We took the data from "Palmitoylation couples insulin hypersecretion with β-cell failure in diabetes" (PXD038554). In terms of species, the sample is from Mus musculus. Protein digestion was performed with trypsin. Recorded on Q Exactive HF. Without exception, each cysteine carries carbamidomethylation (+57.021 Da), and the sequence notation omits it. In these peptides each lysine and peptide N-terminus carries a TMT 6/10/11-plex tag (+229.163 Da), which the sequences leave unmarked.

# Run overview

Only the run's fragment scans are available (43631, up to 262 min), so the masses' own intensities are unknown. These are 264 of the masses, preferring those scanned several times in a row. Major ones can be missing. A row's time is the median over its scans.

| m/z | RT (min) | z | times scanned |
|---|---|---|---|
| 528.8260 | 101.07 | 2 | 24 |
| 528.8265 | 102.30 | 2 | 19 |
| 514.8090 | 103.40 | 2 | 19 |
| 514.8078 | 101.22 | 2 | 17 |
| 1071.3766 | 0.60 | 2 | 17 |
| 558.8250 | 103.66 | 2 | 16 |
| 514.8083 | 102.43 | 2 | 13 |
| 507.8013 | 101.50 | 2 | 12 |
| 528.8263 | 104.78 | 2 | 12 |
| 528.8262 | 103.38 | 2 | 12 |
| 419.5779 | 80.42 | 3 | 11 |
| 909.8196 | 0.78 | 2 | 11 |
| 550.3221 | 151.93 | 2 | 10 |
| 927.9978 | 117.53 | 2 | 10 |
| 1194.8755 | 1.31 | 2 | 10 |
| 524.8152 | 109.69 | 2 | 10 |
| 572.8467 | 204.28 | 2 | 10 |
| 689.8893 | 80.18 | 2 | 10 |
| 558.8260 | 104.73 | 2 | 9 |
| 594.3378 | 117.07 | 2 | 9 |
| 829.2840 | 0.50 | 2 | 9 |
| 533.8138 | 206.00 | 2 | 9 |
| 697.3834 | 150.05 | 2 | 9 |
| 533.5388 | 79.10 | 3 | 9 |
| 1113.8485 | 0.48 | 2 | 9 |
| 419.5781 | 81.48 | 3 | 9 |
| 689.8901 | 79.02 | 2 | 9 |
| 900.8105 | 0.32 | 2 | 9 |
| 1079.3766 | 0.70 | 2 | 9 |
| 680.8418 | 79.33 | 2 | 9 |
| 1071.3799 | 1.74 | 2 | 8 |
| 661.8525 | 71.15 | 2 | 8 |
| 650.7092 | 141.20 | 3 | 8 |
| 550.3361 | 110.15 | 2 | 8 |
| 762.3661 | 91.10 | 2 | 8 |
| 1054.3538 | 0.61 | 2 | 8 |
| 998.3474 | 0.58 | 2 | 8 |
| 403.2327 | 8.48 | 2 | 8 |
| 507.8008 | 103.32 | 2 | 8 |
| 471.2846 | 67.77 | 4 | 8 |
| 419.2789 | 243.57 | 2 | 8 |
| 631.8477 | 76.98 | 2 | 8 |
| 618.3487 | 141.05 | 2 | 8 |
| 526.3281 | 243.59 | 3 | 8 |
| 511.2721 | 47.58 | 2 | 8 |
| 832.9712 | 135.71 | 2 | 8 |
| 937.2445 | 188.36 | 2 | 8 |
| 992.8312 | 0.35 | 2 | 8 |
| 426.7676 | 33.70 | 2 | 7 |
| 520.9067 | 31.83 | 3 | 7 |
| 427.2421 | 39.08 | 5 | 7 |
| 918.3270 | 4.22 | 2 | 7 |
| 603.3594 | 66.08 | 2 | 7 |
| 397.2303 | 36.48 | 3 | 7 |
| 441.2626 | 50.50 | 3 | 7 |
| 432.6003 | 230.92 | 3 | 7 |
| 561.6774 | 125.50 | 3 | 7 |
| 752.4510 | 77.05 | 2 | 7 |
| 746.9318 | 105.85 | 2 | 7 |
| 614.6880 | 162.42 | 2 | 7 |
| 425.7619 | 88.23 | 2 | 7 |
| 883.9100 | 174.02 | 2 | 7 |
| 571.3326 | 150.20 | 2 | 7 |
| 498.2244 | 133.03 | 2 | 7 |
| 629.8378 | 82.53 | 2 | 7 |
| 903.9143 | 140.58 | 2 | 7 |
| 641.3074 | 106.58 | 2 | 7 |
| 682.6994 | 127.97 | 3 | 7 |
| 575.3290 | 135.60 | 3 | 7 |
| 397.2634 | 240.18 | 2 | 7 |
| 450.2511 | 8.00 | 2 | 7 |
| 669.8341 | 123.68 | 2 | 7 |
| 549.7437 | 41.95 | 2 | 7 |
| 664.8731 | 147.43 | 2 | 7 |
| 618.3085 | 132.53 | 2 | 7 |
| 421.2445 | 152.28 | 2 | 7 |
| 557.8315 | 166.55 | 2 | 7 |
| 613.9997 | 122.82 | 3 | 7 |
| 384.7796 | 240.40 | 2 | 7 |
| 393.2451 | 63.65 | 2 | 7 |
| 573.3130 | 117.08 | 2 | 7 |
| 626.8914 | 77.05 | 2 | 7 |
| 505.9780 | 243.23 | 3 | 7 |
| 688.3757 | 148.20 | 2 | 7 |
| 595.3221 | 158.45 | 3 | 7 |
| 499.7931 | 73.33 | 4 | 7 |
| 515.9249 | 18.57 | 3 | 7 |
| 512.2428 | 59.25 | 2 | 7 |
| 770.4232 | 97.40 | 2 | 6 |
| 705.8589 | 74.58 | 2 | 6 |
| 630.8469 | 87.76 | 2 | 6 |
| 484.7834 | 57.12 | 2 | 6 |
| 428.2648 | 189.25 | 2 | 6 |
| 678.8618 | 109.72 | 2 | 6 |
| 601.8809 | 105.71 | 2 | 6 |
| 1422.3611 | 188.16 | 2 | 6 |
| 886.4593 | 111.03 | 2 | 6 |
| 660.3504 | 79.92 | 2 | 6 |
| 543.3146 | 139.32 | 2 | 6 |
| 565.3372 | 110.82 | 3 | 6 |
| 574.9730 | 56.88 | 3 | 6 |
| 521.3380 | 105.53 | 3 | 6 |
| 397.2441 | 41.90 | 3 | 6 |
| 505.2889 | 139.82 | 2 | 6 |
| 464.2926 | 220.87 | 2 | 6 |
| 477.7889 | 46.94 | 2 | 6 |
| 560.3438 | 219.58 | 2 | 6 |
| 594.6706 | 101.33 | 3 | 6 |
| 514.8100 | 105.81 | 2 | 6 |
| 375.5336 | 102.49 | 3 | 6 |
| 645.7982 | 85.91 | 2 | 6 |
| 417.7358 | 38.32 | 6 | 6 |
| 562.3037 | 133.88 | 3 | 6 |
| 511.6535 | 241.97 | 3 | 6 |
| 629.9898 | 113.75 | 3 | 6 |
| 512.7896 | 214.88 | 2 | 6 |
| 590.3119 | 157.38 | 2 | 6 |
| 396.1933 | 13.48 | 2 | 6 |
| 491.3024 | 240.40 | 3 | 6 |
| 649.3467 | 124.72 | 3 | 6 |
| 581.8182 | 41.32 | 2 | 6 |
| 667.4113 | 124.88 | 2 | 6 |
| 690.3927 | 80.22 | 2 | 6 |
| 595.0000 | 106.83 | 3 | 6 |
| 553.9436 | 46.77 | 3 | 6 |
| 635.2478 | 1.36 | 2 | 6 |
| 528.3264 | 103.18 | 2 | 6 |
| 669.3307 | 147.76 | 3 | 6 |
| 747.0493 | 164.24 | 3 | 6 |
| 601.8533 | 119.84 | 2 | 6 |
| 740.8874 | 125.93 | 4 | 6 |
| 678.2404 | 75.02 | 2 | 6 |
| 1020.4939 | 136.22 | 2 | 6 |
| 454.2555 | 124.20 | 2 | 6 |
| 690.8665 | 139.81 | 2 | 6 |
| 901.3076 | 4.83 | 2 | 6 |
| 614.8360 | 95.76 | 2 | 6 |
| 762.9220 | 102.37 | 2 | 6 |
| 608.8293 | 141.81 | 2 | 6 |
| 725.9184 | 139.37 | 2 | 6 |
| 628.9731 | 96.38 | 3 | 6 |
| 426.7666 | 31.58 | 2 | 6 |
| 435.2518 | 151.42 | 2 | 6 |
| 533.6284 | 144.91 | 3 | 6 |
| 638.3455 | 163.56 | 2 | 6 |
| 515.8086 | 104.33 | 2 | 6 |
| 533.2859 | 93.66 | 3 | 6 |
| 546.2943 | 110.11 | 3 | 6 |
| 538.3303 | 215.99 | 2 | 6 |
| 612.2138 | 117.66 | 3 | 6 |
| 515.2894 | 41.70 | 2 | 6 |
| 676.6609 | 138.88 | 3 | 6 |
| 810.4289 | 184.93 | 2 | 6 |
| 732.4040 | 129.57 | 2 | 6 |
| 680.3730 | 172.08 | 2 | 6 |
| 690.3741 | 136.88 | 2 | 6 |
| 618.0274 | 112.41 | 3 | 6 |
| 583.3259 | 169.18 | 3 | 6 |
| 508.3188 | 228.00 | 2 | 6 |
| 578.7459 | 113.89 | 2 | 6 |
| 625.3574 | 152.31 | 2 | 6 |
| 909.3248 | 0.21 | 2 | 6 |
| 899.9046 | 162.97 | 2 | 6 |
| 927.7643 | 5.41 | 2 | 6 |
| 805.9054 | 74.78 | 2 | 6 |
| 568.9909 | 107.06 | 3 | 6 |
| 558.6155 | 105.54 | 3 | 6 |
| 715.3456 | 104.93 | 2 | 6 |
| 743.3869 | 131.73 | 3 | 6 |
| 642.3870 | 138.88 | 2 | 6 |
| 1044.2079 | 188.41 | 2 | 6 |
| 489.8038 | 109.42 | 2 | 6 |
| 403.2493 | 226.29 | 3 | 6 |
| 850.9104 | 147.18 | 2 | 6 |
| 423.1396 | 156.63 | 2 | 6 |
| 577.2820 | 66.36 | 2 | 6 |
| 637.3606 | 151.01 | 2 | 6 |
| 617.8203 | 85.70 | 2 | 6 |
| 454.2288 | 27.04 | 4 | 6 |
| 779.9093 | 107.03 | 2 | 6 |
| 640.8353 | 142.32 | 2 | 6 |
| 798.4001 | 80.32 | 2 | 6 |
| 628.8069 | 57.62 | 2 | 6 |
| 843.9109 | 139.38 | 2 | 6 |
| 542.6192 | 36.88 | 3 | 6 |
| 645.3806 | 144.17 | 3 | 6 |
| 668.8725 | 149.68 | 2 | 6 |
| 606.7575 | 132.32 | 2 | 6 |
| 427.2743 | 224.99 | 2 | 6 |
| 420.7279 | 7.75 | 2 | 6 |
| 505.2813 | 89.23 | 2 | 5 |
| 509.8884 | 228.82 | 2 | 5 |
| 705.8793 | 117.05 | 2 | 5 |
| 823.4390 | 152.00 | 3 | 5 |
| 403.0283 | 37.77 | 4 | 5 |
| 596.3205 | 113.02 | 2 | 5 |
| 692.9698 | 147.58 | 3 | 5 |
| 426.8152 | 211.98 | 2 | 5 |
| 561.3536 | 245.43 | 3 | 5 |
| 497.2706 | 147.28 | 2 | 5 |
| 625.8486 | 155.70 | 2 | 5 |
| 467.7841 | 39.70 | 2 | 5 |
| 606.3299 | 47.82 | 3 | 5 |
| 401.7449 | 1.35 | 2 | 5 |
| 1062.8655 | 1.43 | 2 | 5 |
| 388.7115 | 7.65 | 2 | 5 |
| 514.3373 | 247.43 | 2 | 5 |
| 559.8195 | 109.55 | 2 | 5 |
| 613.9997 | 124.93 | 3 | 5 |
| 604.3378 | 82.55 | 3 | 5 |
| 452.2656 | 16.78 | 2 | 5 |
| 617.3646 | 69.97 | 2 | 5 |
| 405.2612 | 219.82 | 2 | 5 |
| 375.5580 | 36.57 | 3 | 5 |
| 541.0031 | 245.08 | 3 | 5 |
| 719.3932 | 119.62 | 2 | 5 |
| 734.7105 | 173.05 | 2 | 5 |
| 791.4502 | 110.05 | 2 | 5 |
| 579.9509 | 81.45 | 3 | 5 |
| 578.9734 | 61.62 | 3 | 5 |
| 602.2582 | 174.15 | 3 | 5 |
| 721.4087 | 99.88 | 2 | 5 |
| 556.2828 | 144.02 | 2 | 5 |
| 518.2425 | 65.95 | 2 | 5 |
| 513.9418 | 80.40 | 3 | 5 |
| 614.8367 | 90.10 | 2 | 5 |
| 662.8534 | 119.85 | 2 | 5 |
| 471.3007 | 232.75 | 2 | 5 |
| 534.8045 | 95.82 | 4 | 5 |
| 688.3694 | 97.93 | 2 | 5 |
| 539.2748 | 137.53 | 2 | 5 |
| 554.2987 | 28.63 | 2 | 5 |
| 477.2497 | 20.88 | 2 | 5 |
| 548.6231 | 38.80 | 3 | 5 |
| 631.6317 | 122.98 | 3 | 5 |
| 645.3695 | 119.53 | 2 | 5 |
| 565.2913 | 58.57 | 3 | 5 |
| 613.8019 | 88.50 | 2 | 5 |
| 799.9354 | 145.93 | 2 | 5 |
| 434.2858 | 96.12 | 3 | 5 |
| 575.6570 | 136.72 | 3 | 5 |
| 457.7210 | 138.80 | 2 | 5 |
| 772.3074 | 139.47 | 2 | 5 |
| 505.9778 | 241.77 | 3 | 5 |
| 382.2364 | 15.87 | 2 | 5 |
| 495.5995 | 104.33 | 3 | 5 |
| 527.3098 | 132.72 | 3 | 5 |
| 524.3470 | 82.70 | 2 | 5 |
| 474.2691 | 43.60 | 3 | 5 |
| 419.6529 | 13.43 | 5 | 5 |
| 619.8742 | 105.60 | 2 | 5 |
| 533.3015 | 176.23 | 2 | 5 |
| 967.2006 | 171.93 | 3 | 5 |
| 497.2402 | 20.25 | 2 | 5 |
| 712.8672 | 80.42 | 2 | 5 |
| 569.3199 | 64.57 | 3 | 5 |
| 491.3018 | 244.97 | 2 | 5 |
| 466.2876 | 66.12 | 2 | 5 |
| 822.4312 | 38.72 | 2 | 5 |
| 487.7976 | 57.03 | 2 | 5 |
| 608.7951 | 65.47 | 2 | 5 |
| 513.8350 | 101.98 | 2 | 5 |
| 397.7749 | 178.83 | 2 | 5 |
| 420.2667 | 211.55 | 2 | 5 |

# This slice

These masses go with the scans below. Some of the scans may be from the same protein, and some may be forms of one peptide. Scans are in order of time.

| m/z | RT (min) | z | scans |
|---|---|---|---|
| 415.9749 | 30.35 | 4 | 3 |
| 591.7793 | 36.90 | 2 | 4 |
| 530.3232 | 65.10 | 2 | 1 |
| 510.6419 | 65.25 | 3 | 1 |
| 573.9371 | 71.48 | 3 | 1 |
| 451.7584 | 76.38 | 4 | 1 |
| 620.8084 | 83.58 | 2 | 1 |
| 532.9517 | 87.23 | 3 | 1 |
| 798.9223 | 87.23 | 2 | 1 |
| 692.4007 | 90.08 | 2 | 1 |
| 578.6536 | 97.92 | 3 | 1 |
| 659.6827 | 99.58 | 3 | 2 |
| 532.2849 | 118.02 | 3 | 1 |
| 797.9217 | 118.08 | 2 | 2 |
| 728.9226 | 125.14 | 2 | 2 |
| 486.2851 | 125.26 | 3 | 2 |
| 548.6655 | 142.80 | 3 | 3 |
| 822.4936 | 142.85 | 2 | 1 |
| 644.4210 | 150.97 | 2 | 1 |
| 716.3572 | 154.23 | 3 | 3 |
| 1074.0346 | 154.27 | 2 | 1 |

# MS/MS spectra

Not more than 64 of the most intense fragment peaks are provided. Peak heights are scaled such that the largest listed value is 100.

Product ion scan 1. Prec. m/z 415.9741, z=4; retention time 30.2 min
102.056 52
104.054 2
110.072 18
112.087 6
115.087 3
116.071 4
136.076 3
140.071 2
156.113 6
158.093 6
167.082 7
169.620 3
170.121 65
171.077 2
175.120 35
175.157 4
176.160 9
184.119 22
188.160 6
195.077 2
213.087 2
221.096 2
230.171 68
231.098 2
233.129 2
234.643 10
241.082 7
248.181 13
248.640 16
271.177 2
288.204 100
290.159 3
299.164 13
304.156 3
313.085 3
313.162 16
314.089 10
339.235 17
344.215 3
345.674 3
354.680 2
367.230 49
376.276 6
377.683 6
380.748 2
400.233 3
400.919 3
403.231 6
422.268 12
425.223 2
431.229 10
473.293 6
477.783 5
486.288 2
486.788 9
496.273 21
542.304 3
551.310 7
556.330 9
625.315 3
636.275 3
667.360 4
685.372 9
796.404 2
Proposed sequence: HEEEM(ox)KDLR [almost certain]
What each peak is:
288.204 y2
230.171 tag ion
102.056 imm(E)
367.230 b1
175.120 y1
184.119 b1++
496.273 b2
110.072 imm(H)
339.235 a1
313.162 b3++
248.640 b2++
158.093 y1-NH3
377.683 b4++
473.293 int. KD
112.087 imm(R-NH3)
403.231 y3
625.315 b3
304.156 b3-H2O++
380.748 y4++
271.177 y2-NH3
104.054 imm(M)

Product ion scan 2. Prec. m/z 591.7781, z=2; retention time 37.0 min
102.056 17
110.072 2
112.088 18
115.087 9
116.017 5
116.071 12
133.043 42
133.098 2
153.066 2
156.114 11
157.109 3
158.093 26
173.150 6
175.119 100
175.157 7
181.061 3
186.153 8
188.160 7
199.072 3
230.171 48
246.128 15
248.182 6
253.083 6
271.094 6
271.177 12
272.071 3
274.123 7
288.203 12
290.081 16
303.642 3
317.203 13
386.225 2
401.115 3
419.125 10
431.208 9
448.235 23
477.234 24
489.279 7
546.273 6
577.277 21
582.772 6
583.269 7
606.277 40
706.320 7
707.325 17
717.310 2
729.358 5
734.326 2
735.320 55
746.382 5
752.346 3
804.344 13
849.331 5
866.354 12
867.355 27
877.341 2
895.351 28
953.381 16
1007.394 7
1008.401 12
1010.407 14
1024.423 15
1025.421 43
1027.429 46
Proposed sequence: SCEECLR [almost certain]
From: Pituitary tumor-transforming gene 1 protein-interacting protein (Pttg1ip, Q8R143)
What each peak is:
175.119 y1
735.320 b4
230.171 tag ion
133.043 imm(C(cam))
606.277 b3
895.351 b5
867.355 a5
158.093 y1-NH3
477.234 b2
448.235 y3
577.277 y4
112.088 imm(R-NH3)
102.056 imm(E)
707.325 a4
290.081 int. CE
246.128 int. CL-CO
317.203 b1
866.354 y6
271.177 y2-NH3
288.203 y2
419.125 int. CEE
431.208 y3-NH3
706.320 y5
583.269 prec-NH3++
274.123 int. CL
582.772 prec-H2O++
849.331 y6-NH3
272.071 int. CE-H2O
157.109 y1-H2O
401.115 int. CEE-H2O
717.310 b4-H2O
877.341 b5-H2O

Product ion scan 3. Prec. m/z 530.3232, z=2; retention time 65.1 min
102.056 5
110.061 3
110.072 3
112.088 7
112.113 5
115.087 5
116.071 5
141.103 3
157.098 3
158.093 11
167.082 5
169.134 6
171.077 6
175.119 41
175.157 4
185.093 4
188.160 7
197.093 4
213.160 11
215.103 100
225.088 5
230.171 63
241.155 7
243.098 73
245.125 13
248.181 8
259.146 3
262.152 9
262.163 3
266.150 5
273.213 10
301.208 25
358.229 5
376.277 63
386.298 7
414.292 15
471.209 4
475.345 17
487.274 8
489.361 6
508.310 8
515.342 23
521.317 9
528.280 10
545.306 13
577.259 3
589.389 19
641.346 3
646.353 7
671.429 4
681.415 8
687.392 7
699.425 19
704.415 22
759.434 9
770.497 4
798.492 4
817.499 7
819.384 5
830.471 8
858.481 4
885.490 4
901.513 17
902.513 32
Proposed sequence: AITPSVSR [almost certain]
What each peak is:
230.171 tag ion
175.119 y1
301.208 b1
515.342 b3
699.425 b5
414.292 b2
245.125 y2-NH3
545.306 y5
158.093 y1-NH3
273.213 a1
528.280 y5-NH3
759.434 y7
521.317 prec-H2O++
262.152 y2
681.415 b5-H2O
112.088 imm(R-NH3)
646.353 y6
386.298 a2
671.429 a5
770.497 a6
798.492 b6

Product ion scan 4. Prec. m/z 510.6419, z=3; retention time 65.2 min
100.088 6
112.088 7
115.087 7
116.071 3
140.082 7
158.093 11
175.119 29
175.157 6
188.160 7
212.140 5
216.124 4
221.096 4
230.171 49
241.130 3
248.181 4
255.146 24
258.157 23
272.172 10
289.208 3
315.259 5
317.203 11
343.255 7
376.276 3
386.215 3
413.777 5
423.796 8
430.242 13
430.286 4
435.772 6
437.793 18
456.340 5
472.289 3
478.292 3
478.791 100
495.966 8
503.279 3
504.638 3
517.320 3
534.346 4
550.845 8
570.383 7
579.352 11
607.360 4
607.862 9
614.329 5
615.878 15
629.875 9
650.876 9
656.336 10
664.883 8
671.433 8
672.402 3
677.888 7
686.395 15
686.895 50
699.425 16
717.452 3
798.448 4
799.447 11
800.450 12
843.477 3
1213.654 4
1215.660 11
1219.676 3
Proposed sequence: SISKPEGTPR [almost certain]
What each peak is:
230.171 tag ion
175.119 y1
255.146 y2-NH3
437.793 b4++
430.242 y4
579.352 b7++
317.203 b1
158.093 y1-NH3
272.172 y2
656.336 y6
629.875 b8++
550.845 b6++
112.088 imm(R-NH3)
607.360 y9++
430.286 b2
289.208 a1
504.638 prec-H2O+++
517.320 b3

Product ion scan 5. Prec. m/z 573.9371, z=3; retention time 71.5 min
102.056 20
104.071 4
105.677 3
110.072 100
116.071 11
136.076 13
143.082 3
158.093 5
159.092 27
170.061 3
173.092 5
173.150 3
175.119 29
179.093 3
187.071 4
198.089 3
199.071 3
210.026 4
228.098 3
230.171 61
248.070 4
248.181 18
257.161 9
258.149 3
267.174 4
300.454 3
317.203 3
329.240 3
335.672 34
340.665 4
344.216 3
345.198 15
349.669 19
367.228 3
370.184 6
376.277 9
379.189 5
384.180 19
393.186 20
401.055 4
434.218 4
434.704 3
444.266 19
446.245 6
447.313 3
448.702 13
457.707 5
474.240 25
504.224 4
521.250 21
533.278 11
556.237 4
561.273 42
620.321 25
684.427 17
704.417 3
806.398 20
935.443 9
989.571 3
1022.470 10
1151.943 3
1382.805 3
Proposed sequence: DESHSEWVSCVR [almost certain]
From: Small ribosomal subunit protein RACK1 (Rack1, P68040)
What each peak is:
110.072 imm(H)
230.171 tag ion
561.273 b3
175.119 y1
159.092 imm(W)
620.321 y5
474.240 b2
521.250 y4
393.186 b5++
806.398 y6
102.056 imm(E)
384.180 b5-H2O++
349.669 b4++
345.198 b1
448.702 b6-H2O++
533.278 a3
1022.470 y8
257.161 y2-NH3
935.443 y7
446.245 a2
457.707 b6++
158.093 y1-NH3
340.665 b4-H2O++
504.224 y4-NH3
248.070 int. SC
434.218 y3
317.203 a1

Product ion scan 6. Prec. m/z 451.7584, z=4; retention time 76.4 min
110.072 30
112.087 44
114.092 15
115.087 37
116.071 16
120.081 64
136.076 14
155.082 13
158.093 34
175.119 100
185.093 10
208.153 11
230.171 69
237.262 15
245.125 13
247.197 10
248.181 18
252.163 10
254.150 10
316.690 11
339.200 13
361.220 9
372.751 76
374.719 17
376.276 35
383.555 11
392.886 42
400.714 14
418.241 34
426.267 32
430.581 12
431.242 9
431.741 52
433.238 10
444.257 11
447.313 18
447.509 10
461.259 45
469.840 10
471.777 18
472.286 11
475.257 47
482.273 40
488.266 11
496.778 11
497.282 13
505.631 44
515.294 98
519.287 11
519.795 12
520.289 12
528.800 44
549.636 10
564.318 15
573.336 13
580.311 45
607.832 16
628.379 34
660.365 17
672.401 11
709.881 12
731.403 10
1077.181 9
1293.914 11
Proposed sequence: RGFSANSARLPGVSR [almost certain]
What each peak is:
175.119 y1
515.294 y5
230.171 tag ion
120.081 imm(F)
431.741 b6++
475.257 b7++
580.311 b9-NH3++
112.087 imm(R-NH3)
528.800 y10++
392.886 b9+++
158.093 y1-NH3
628.379 y6
418.241 y4
426.267 b2-NH3
471.777 y9++
374.719 b5++
660.365 b4-NH3
607.832 y12++
564.318 y11++
497.282 y5-H2O
573.336 b3-NH3
339.200 b4++
245.125 y2-NH3
155.082 int. PG
520.289 y10-NH3++
709.881 y14++
430.581 b10+++
519.795 y10-H2O++
731.403 b5-NH3
254.150 int. PGV
361.220 y3

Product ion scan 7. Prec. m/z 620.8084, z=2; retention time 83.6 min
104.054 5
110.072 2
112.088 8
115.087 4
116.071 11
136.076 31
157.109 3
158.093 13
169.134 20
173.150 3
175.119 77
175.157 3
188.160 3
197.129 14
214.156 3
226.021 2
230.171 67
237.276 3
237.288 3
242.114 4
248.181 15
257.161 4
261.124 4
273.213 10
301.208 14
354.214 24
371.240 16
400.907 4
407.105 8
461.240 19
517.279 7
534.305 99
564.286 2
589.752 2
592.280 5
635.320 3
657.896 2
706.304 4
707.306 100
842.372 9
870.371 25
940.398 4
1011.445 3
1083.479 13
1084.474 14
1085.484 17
Proposed sequence: ACMDYPVR [almost certain]
From: Pituitary tumor-transforming gene 1 protein-interacting protein (Pttg1ip, Q8R143)
What each peak is:
707.306 b4
534.305 y4
175.119 y1
230.171 tag ion
136.076 imm(Y)
870.371 b5
354.214 y3-NH3
169.134 int. PV-CO
461.240 b2
371.240 y3
197.129 int. PV
301.208 b1
158.093 y1-NH3
273.213 a1
842.372 a5
407.105 int. CMD
112.088 imm(R-NH3)
517.279 y4-NH3
104.054 imm(M)
592.280 b3
257.161 y2-NH3
261.124 int. YP
940.398 y7
157.109 y1-H2O
564.286 a3

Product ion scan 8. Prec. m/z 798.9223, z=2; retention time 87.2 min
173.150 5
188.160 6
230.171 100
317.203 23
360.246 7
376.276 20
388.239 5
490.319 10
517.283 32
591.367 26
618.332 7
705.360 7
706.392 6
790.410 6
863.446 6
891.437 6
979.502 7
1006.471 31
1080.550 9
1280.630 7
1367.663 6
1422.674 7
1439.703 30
Proposed sequence: SAETSWDTNK [almost certain]
From: Keratin 10 (Krt10, A0A1B0GSR7) (or a close relative), a common contaminant
What each peak is:
230.171 tag ion
517.283 b3
1006.471 b7
591.367 y3
317.203 b1
376.276 y1
490.319 y2
1080.550 y7
705.360 b5
618.332 b4
360.246 a2
979.502 y6
1280.630 y9
790.410 prec-NH3++
891.437 b6
706.392 y4
863.446 a6
388.239 b2

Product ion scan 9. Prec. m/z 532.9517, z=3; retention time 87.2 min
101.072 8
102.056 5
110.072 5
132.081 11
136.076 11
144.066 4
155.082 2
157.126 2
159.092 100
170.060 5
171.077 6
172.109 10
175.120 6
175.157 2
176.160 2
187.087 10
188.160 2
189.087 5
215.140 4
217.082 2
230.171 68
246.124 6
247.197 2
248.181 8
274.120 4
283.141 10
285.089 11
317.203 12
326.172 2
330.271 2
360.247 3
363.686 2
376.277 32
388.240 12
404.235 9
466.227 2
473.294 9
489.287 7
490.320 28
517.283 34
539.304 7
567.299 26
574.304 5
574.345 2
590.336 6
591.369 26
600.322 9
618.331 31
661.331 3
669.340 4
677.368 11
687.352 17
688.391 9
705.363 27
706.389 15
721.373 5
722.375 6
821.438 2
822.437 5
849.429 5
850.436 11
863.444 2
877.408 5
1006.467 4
Same neutral mass as scan 8, in a different charge state and at about the same time. Shared peaks include that scan's b3, b4, b5, b7, y1, y2, y3 and y4.
Proposed sequence: SAETSWDTNK [almost certain]
From: Keratin 10 (Krt10, A0A1B0GSR7) (or a close relative), a common contaminant
What each peak is:
159.092 imm(W)
230.171 tag ion
517.283 b3
376.277 y1
618.331 b4
490.320 y2
705.363 b5
591.369 y3
687.352 b5-H2O
706.389 y4
388.240 b2
317.203 b1
677.368 a5
688.391 y4-H2O
473.294 y2-NH3
600.322 b4-H2O
489.287 a3
246.124 int. SW-CO
590.336 a4
171.077 int. TS-H2O
189.087 int. TS
102.056 imm(E)
274.120 int. SW
1006.467 b7
360.247 a2
574.345 y3-NH3
217.082 int. DT

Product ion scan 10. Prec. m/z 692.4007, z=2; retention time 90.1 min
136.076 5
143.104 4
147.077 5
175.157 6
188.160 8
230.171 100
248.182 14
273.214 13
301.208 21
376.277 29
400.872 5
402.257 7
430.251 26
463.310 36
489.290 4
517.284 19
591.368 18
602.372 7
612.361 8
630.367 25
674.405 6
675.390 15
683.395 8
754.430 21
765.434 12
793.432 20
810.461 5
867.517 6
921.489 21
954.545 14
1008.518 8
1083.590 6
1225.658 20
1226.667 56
Proposed sequence: AESLYQSK [almost certain]
What each peak is:
230.171 tag ion
463.310 y2
376.277 y1
430.251 b2
630.367 b4
921.489 b6
754.430 y4
301.208 b1
793.432 b5
517.284 b3
591.368 y3
954.545 y6
273.214 a1
765.434 a5
683.395 prec-H2O++
612.361 b4-H2O
1008.518 b7
602.372 a4
402.257 a2
867.517 y5
1083.590 y7
136.076 imm(Y)
489.290 a3

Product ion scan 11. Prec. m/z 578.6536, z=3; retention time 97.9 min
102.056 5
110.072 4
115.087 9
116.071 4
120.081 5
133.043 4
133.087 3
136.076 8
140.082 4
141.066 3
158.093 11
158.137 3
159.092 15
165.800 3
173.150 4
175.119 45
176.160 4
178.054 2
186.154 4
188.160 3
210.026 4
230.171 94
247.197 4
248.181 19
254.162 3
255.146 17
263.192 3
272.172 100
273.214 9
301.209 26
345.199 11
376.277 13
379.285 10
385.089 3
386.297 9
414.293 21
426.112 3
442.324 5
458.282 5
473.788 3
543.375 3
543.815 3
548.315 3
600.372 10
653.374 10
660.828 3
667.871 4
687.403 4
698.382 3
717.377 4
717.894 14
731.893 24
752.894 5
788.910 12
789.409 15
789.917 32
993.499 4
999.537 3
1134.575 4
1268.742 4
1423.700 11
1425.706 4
Proposed sequence: ALWSECKEPR [almost certain]
From: Transmembrane 4 superfamily member 4 (Tm4sf4, Q3TMT3)
What each peak is:
272.172 y2
230.171 tag ion
175.119 y1
301.209 b1
731.893 b8++
414.293 b2
255.146 y2-NH3
159.092 imm(W)
158.093 y1-NH3
600.372 b3
273.214 a1
386.297 a2
102.056 imm(E)
687.403 b4
717.377 y9++
133.043 imm(C(cam))
1134.575 y7
660.828 y8++
254.162 y2-H2O

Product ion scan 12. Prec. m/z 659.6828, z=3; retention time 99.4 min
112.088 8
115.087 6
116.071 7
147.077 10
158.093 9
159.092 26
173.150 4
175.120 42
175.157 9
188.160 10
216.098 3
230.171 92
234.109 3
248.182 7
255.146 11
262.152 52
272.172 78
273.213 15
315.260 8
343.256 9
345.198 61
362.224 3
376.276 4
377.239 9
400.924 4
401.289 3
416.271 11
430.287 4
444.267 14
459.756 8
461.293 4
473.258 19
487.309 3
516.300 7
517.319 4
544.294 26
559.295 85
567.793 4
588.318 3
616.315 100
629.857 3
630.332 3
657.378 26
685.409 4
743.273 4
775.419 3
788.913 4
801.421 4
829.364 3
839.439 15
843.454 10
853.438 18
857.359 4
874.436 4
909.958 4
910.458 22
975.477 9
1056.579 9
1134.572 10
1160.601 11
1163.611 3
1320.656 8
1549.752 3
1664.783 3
Against scan 11, the neutral mass is about 243.09 Da heavier. The peaks in common include that scan's y1, y2 and y7. Moved by the same mass, divided by the ion's charge: scan 11's b1 to 544.294 (b3 here), b2 to 657.378 (b4 here), b3 to 843.454 (b5 here), b8++ to 853.438 (b10++ here).
Proposed sequence: DQALWSECKEPR [almost certain]
From: Transmembrane 4 superfamily member 4 (Tm4sf4, Q3TMT3)
What each peak is:
230.171 tag ion
272.172 y2
345.198 b1
175.120 y1
159.092 imm(W)
657.378 b4
544.294 b3
473.258 b2
853.438 b10++
255.146 y2-NH3
843.454 b5
1134.572 y7
158.093 y1-NH3
1320.656 y8
459.756 y5++
112.088 imm(R-NH3)
516.300 a3
788.913 b9++
567.793 y7++

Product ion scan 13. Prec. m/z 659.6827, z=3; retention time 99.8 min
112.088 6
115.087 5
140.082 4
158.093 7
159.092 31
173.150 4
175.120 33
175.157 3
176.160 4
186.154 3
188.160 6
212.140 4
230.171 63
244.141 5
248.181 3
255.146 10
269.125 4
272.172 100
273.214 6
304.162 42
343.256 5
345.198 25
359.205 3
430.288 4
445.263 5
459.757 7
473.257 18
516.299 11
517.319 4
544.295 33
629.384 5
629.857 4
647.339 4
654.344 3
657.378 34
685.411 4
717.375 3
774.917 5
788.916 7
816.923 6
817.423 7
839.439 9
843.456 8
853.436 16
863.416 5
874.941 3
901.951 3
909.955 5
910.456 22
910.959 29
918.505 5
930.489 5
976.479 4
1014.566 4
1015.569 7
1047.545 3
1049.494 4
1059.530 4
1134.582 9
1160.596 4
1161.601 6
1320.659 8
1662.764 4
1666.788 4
Same precursor as scan 12 and at about the same time. Recurring here: scan 12's b5, b9++, b10++, y1, y2, y5++, y7 and y8.
Proposed sequence: DQALWSECKEPR [almost certain]
From: Transmembrane 4 superfamily member 4 (Tm4sf4, Q3TMT3)
What each peak is:
272.172 y2
230.171 tag ion
657.378 b4
175.120 y1
544.295 b3
159.092 imm(W)
345.198 b1
473.257 b2
853.436 b10++
516.299 a3
255.146 y2-NH3
1134.582 y7
1320.659 y8
843.456 b5
788.916 b9++
459.757 y5++
817.423 y11++ isotope
158.093 y1-NH3
112.088 imm(R-NH3)
816.923 y11++
445.263 a2
930.489 b6
629.384 a4
918.505 y5
1059.530 b7
647.339 int. ECK
717.375 y9++
1047.545 y6

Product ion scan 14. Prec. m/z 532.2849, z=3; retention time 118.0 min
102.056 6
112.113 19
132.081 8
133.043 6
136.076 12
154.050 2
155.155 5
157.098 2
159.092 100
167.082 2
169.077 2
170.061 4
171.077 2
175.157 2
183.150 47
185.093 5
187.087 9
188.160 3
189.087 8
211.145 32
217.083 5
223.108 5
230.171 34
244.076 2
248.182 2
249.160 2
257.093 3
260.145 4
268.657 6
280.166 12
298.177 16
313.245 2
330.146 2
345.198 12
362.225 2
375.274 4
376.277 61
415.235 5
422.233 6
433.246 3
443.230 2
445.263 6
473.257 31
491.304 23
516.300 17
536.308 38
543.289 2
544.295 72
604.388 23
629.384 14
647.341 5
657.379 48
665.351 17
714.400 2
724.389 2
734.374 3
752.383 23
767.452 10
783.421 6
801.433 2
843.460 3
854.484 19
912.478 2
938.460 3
Against scan 13, the neutral mass is about 382.19 Da lighter. Recurring here: that scan's b1, b2, b3, b4 and b5. Moved by the same mass, divided by the ion's charge: scan 13's y5 to 536.308 (y2 here), y5++ to 268.657 (y2++ here), y6 to 665.351 (y3 here), y7 to 752.383 (y4 here), y8 to 938.460 (y5 here).
Proposed sequence: DQALWSECK [almost certain]
From: Transmembrane 4 superfamily member 4 (Tm4sf4, Q3TMT3)
What each peak is:
159.092 imm(W)
544.295 b3
376.277 y1
657.379 b4
536.308 y2
230.171 tag ion
473.257 b2
752.383 y4
516.300 a3
665.351 y3
629.384 a4
345.198 b1
189.087 int. SE-CO
102.056 imm(E)
133.043 imm(C(cam))
445.263 a2
268.657 y2++
647.341 y3-H2O
217.083 int. SE
260.145 y2-NH3++
938.460 y5
843.460 b5
734.374 y4-H2O
912.478 b6-H2O

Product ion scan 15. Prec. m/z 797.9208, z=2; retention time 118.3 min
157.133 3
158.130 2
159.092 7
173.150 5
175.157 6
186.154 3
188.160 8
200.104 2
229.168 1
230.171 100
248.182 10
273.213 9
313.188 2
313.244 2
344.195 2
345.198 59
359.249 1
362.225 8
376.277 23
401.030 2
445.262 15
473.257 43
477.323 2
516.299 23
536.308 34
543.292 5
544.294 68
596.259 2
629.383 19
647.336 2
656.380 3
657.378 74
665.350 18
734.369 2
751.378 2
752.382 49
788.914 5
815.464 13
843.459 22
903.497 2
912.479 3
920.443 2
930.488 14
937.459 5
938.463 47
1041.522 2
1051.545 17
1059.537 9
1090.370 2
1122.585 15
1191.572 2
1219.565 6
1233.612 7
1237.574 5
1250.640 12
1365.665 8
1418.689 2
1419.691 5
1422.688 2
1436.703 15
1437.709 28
The same neutral mass as scan 14, in a different charge state and at about the same time. The peaks in common include scan 14's b3, b4, b5, y1, y2, y3, y4 and y5.
Proposed sequence: DQALWSECK [almost certain]
From: Transmembrane 4 superfamily member 4 (Tm4sf4, Q3TMT3)
What each peak is:
230.171 tag ion
657.378 b4
544.294 b3
345.198 b1
752.382 y4
938.463 y5
473.257 b2
536.308 y2
376.277 y1
516.299 a3
843.459 b5
629.383 a4
665.350 y3
1051.545 y6
445.262 a2
1122.585 y7
930.488 b6
815.464 a5
1250.640 y8
1059.537 b7
159.092 imm(W)
1233.612 y8-NH3
1219.565 b8
788.914 prec-H2O++
912.479 b6-H2O
200.104 int. QA
313.188 int. QAL
734.369 y4-H2O
1191.572 a8
1041.522 b7-H2O
647.336 y3-H2O
359.249 y1-NH3

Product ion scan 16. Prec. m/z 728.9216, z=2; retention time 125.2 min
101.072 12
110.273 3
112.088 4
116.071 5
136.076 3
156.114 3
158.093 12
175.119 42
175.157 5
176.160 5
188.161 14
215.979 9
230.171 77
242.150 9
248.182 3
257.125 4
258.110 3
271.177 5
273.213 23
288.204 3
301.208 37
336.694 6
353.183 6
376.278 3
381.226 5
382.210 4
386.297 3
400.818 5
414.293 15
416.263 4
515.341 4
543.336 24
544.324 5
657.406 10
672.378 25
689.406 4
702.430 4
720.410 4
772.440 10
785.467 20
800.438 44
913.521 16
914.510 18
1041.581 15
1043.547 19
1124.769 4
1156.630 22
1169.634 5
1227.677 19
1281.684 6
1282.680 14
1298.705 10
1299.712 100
Proposed sequence: ALEEQLQQIR [almost certain]
What each peak is:
230.171 tag ion
800.438 b5
175.119 y1
301.208 b1
672.378 b4
543.336 b3
273.213 a1
1156.630 y9
785.467 y6
1043.547 y8
914.510 y7
913.521 b6
1041.581 b7
414.293 b2
158.093 y1-NH3
101.072 imm(Q)
657.406 y5
772.440 a5
242.150 int. QL
544.324 y4
271.177 y2-NH3
1169.634 b8
416.263 y3
257.125 int. QQ
720.410 prec-NH3++
112.088 imm(R-NH3)
515.341 a3
288.204 y2
258.110 int. EQ
386.297 a2

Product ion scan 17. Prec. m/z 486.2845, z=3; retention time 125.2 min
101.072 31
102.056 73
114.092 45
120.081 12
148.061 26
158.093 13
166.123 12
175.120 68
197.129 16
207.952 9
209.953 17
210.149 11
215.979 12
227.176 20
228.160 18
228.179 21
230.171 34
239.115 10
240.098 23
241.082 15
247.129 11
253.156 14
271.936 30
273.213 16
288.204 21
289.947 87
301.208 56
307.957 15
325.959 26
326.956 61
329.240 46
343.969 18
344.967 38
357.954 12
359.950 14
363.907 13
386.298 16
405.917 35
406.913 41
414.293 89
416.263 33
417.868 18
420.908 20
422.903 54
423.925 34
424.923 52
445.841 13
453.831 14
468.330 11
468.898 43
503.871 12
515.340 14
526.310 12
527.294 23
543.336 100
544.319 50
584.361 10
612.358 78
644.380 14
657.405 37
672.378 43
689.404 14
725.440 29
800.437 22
The same neutral mass as scan 16, in a different charge state and at about the same time. Shared peaks include that scan's b3, b4, b5, y1, y2, y3, y4 and y5.
Proposed sequence: ALEEQLQQIR [almost certain]
What each peak is:
543.336 b3
414.293 b2
102.056 imm(E)
175.120 y1
301.208 b1
544.319 y4
672.378 b4
657.405 y5
230.171 tag ion
416.263 y3
101.072 imm(Q)
527.294 y4-NH3
800.437 b5
288.204 y2
386.298 a2
273.213 a1
644.380 a4
515.340 a3
158.093 y1-NH3
526.310 y4-H2O

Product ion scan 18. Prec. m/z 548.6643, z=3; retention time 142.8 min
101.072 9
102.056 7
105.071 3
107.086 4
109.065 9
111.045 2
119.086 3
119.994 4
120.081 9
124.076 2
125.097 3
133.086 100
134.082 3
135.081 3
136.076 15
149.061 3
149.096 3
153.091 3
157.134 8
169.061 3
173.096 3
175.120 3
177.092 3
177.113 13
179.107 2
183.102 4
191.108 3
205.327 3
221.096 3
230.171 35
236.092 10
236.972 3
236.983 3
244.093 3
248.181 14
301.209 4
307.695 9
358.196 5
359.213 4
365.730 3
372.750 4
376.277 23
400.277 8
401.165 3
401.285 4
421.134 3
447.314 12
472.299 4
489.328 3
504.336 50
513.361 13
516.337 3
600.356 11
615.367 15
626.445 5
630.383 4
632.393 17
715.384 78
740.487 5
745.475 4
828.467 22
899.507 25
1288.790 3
Proposed sequence: ELQDLALQGAK [almost certain]
From: Chromogranin-A (Chga, P26339)
What each peak is:
715.384 b4
504.336 y3
230.171 tag ion
899.507 b6
376.277 y1
828.467 b5
632.393 y4
615.367 y4-NH3
447.314 y2
600.356 b3
101.072 imm(Q)
102.056 imm(E)
472.299 b2
359.213 b1
745.475 y5
244.093 int. QD

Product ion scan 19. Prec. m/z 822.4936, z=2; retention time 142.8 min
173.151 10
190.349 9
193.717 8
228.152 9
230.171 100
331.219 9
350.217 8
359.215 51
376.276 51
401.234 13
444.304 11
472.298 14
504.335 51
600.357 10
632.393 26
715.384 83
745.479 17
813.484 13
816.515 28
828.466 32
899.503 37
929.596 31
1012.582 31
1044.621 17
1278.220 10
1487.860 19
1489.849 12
Same neutral mass as scan 18, in a different charge state and at about the same time. Shared peaks include that scan's b3, b4, b5, b6, y1, y3, y4 and y5.
Proposed sequence: ELQDLALQGAK [almost certain]
From: Chromogranin-A (Chga, P26339)
What each peak is:
230.171 tag ion
715.384 b4
359.215 b1
376.276 y1
504.335 y3
899.503 b6
828.466 b5
929.596 y7
1012.582 b7
816.515 y6
632.393 y4
1044.621 y8
745.479 y5
472.298 b2
813.484 prec-H2O++
444.304 a2
600.357 b3
331.219 a1

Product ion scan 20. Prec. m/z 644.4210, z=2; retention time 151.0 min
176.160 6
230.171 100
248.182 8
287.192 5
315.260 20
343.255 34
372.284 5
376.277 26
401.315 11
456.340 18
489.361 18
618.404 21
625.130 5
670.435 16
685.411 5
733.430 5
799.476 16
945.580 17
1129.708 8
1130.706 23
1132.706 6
Proposed sequence: IIVDELK [almost certain]
From: Small ribosomal subunit protein RACK1 (Rack1, P68040) (or a close relative)
What each peak is:
230.171 tag ion
343.255 b1
376.277 y1
618.404 y3
315.260 a1
456.340 b2
489.361 y2
945.580 y6
670.435 b4
799.476 b5
733.430 y4

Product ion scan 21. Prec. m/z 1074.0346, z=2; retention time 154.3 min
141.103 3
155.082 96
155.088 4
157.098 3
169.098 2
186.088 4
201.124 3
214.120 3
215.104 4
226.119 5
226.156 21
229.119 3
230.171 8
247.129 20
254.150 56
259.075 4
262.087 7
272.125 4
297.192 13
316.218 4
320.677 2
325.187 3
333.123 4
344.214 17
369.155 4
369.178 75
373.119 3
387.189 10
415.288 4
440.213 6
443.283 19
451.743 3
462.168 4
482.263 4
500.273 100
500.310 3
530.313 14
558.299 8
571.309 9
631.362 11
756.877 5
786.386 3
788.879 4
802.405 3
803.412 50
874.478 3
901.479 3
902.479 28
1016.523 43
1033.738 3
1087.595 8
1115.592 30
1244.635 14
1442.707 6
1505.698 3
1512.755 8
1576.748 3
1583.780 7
Proposed sequence: NVSTGDVNVEM(ox)NAAPGVDL [almost certain]
What each peak is:
500.273 y5
155.082 int. PG
369.178 int. PGVD
254.150 int. PGV
803.412 b6
1016.523 b8
1115.592 b9
902.479 b7
247.129 y2
443.283 b2
344.214 b1
1244.635 b10
530.313 b3
631.362 b4
571.309 y6
1087.595 a9
230.171 tag ion
1512.755 b13-CH4SO
1583.780 b14-CH4SO
262.087 int. M(ox)N
226.119 int. APG
186.088 int. NA
215.104 int. DV
462.168 int. EM(ox)NA
415.288 a2
482.263 y5-H2O
272.125 int. GDV
316.218 a1
333.123 int. M(ox)NA
1576.748 b13
141.103 int. AP-CO
229.119 y2-H2O
325.187 int. APGV
214.120 int. VN
786.386 b6-NH3
157.098 int. GV
169.098 int. AP

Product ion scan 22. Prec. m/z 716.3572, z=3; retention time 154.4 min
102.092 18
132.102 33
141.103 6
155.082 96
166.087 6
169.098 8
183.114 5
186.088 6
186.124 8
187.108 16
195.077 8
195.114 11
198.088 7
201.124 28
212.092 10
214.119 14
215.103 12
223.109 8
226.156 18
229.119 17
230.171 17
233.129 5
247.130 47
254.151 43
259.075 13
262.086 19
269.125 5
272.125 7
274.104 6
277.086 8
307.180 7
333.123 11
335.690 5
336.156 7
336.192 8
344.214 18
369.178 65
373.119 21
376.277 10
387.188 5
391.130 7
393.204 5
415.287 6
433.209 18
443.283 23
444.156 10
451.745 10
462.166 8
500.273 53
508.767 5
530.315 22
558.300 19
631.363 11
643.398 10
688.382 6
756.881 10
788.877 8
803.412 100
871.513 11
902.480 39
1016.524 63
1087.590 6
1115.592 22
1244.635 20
The same neutral mass as scan 21, at another charge and at about the same time. The peaks in common include scan 21's b4, b6, b7, b8, b9, b10, y2 and y5.
Proposed sequence: NVSTGDVNVEM(ox)NAAPGVDL [almost certain]
What each peak is:
803.412 b6
155.082 int. PG
369.178 int. PGVD
1016.524 b8
500.273 y5
247.130 y2
254.151 int. PGV
902.480 b7
132.102 y1
443.283 b2
1115.592 b9
530.315 b3
373.119 int. EM(ox)N-H2O
1244.635 b10
262.086 int. M(ox)N
344.214 b1
230.171 tag ion
229.119 y2-H2O
187.108 int. VS
214.119 int. VN
259.075 int. EM(ox)-H2O
215.103 int. DV
333.123 int. M(ox)NA
631.363 b4
186.124 int. VN-CO
169.098 int. AP
277.086 int. EM(ox)
462.166 int. EM(ox)NA
391.130 int. EM(ox)N
272.125 int. GDV
688.382 b5
415.287 a2
141.103 int. AP-CO
186.088 int. NA
274.104 int. TGD

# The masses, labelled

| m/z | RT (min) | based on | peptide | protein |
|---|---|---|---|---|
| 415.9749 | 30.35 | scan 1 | HEEEM(ox)KDLR | - |
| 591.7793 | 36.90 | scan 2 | SCEECLR | Pttg1ip |
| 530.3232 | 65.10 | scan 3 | AITPSVSR | - |
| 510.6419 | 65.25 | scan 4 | SISKPEGTPR | - |
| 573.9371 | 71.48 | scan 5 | DESHSEWVSCVR | Rack1 |
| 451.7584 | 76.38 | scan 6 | RGFSANSARLPGVSR | - |
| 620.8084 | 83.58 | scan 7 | ACMDYPVR | Pttg1ip |
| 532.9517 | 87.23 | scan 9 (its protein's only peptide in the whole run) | SAETSWDTNK | Krt10 (or a close relative), a contaminant (rests on one peptide) |
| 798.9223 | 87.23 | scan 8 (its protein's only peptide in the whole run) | SAETSWDTNK | Krt10 (or a close relative), a contaminant (rests on one peptide) |
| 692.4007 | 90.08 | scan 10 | AESLYQSK | - |
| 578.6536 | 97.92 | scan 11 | ALWSECKEPR | Tm4sf4 |
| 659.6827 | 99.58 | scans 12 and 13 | DQALWSECKEPR | Tm4sf4 |
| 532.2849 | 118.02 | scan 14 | DQALWSECK | Tm4sf4 |
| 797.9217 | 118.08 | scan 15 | DQALWSECK | Tm4sf4 |
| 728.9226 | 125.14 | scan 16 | ALEEQLQQIR | - |
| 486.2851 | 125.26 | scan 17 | ALEEQLQQIR | - |
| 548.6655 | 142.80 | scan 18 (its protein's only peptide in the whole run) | ELQDLALQGAK | Chga (rests on one peptide) |
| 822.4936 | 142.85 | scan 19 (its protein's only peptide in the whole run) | ELQDLALQGAK | Chga (rests on one peptide) |
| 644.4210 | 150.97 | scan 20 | IIVDELK | Rack1 (or a close relative) |
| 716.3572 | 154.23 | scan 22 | NVSTGDVNVEM(ox)NAAPGVDL | - |
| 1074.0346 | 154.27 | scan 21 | NVSTGDVNVEM(ox)NAAPGVDL | - |

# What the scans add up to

- Scans 2 and 7: 2 peptides of Pituitary tumor-transforming gene 1 protein-interacting protein (Pttg1ip, Q8R143). These scans cover residues 44-50 and 62-69 of its 174 residues.
- Scans 5 and 20: 2 peptides of Small ribosomal subunit protein RACK1 (Rack1, P68040). These scans cover residues 144-155 and 265-271 of its 317 residues. 1 of the peptides could also come from a close relative.
- Scans 11, 12, 13, 14 and 15: 3 peptides of Transmembrane 4 superfamily member 4 (Tm4sf4, Q3TMT3). These scans cover residues 139-150 of its 202 residues.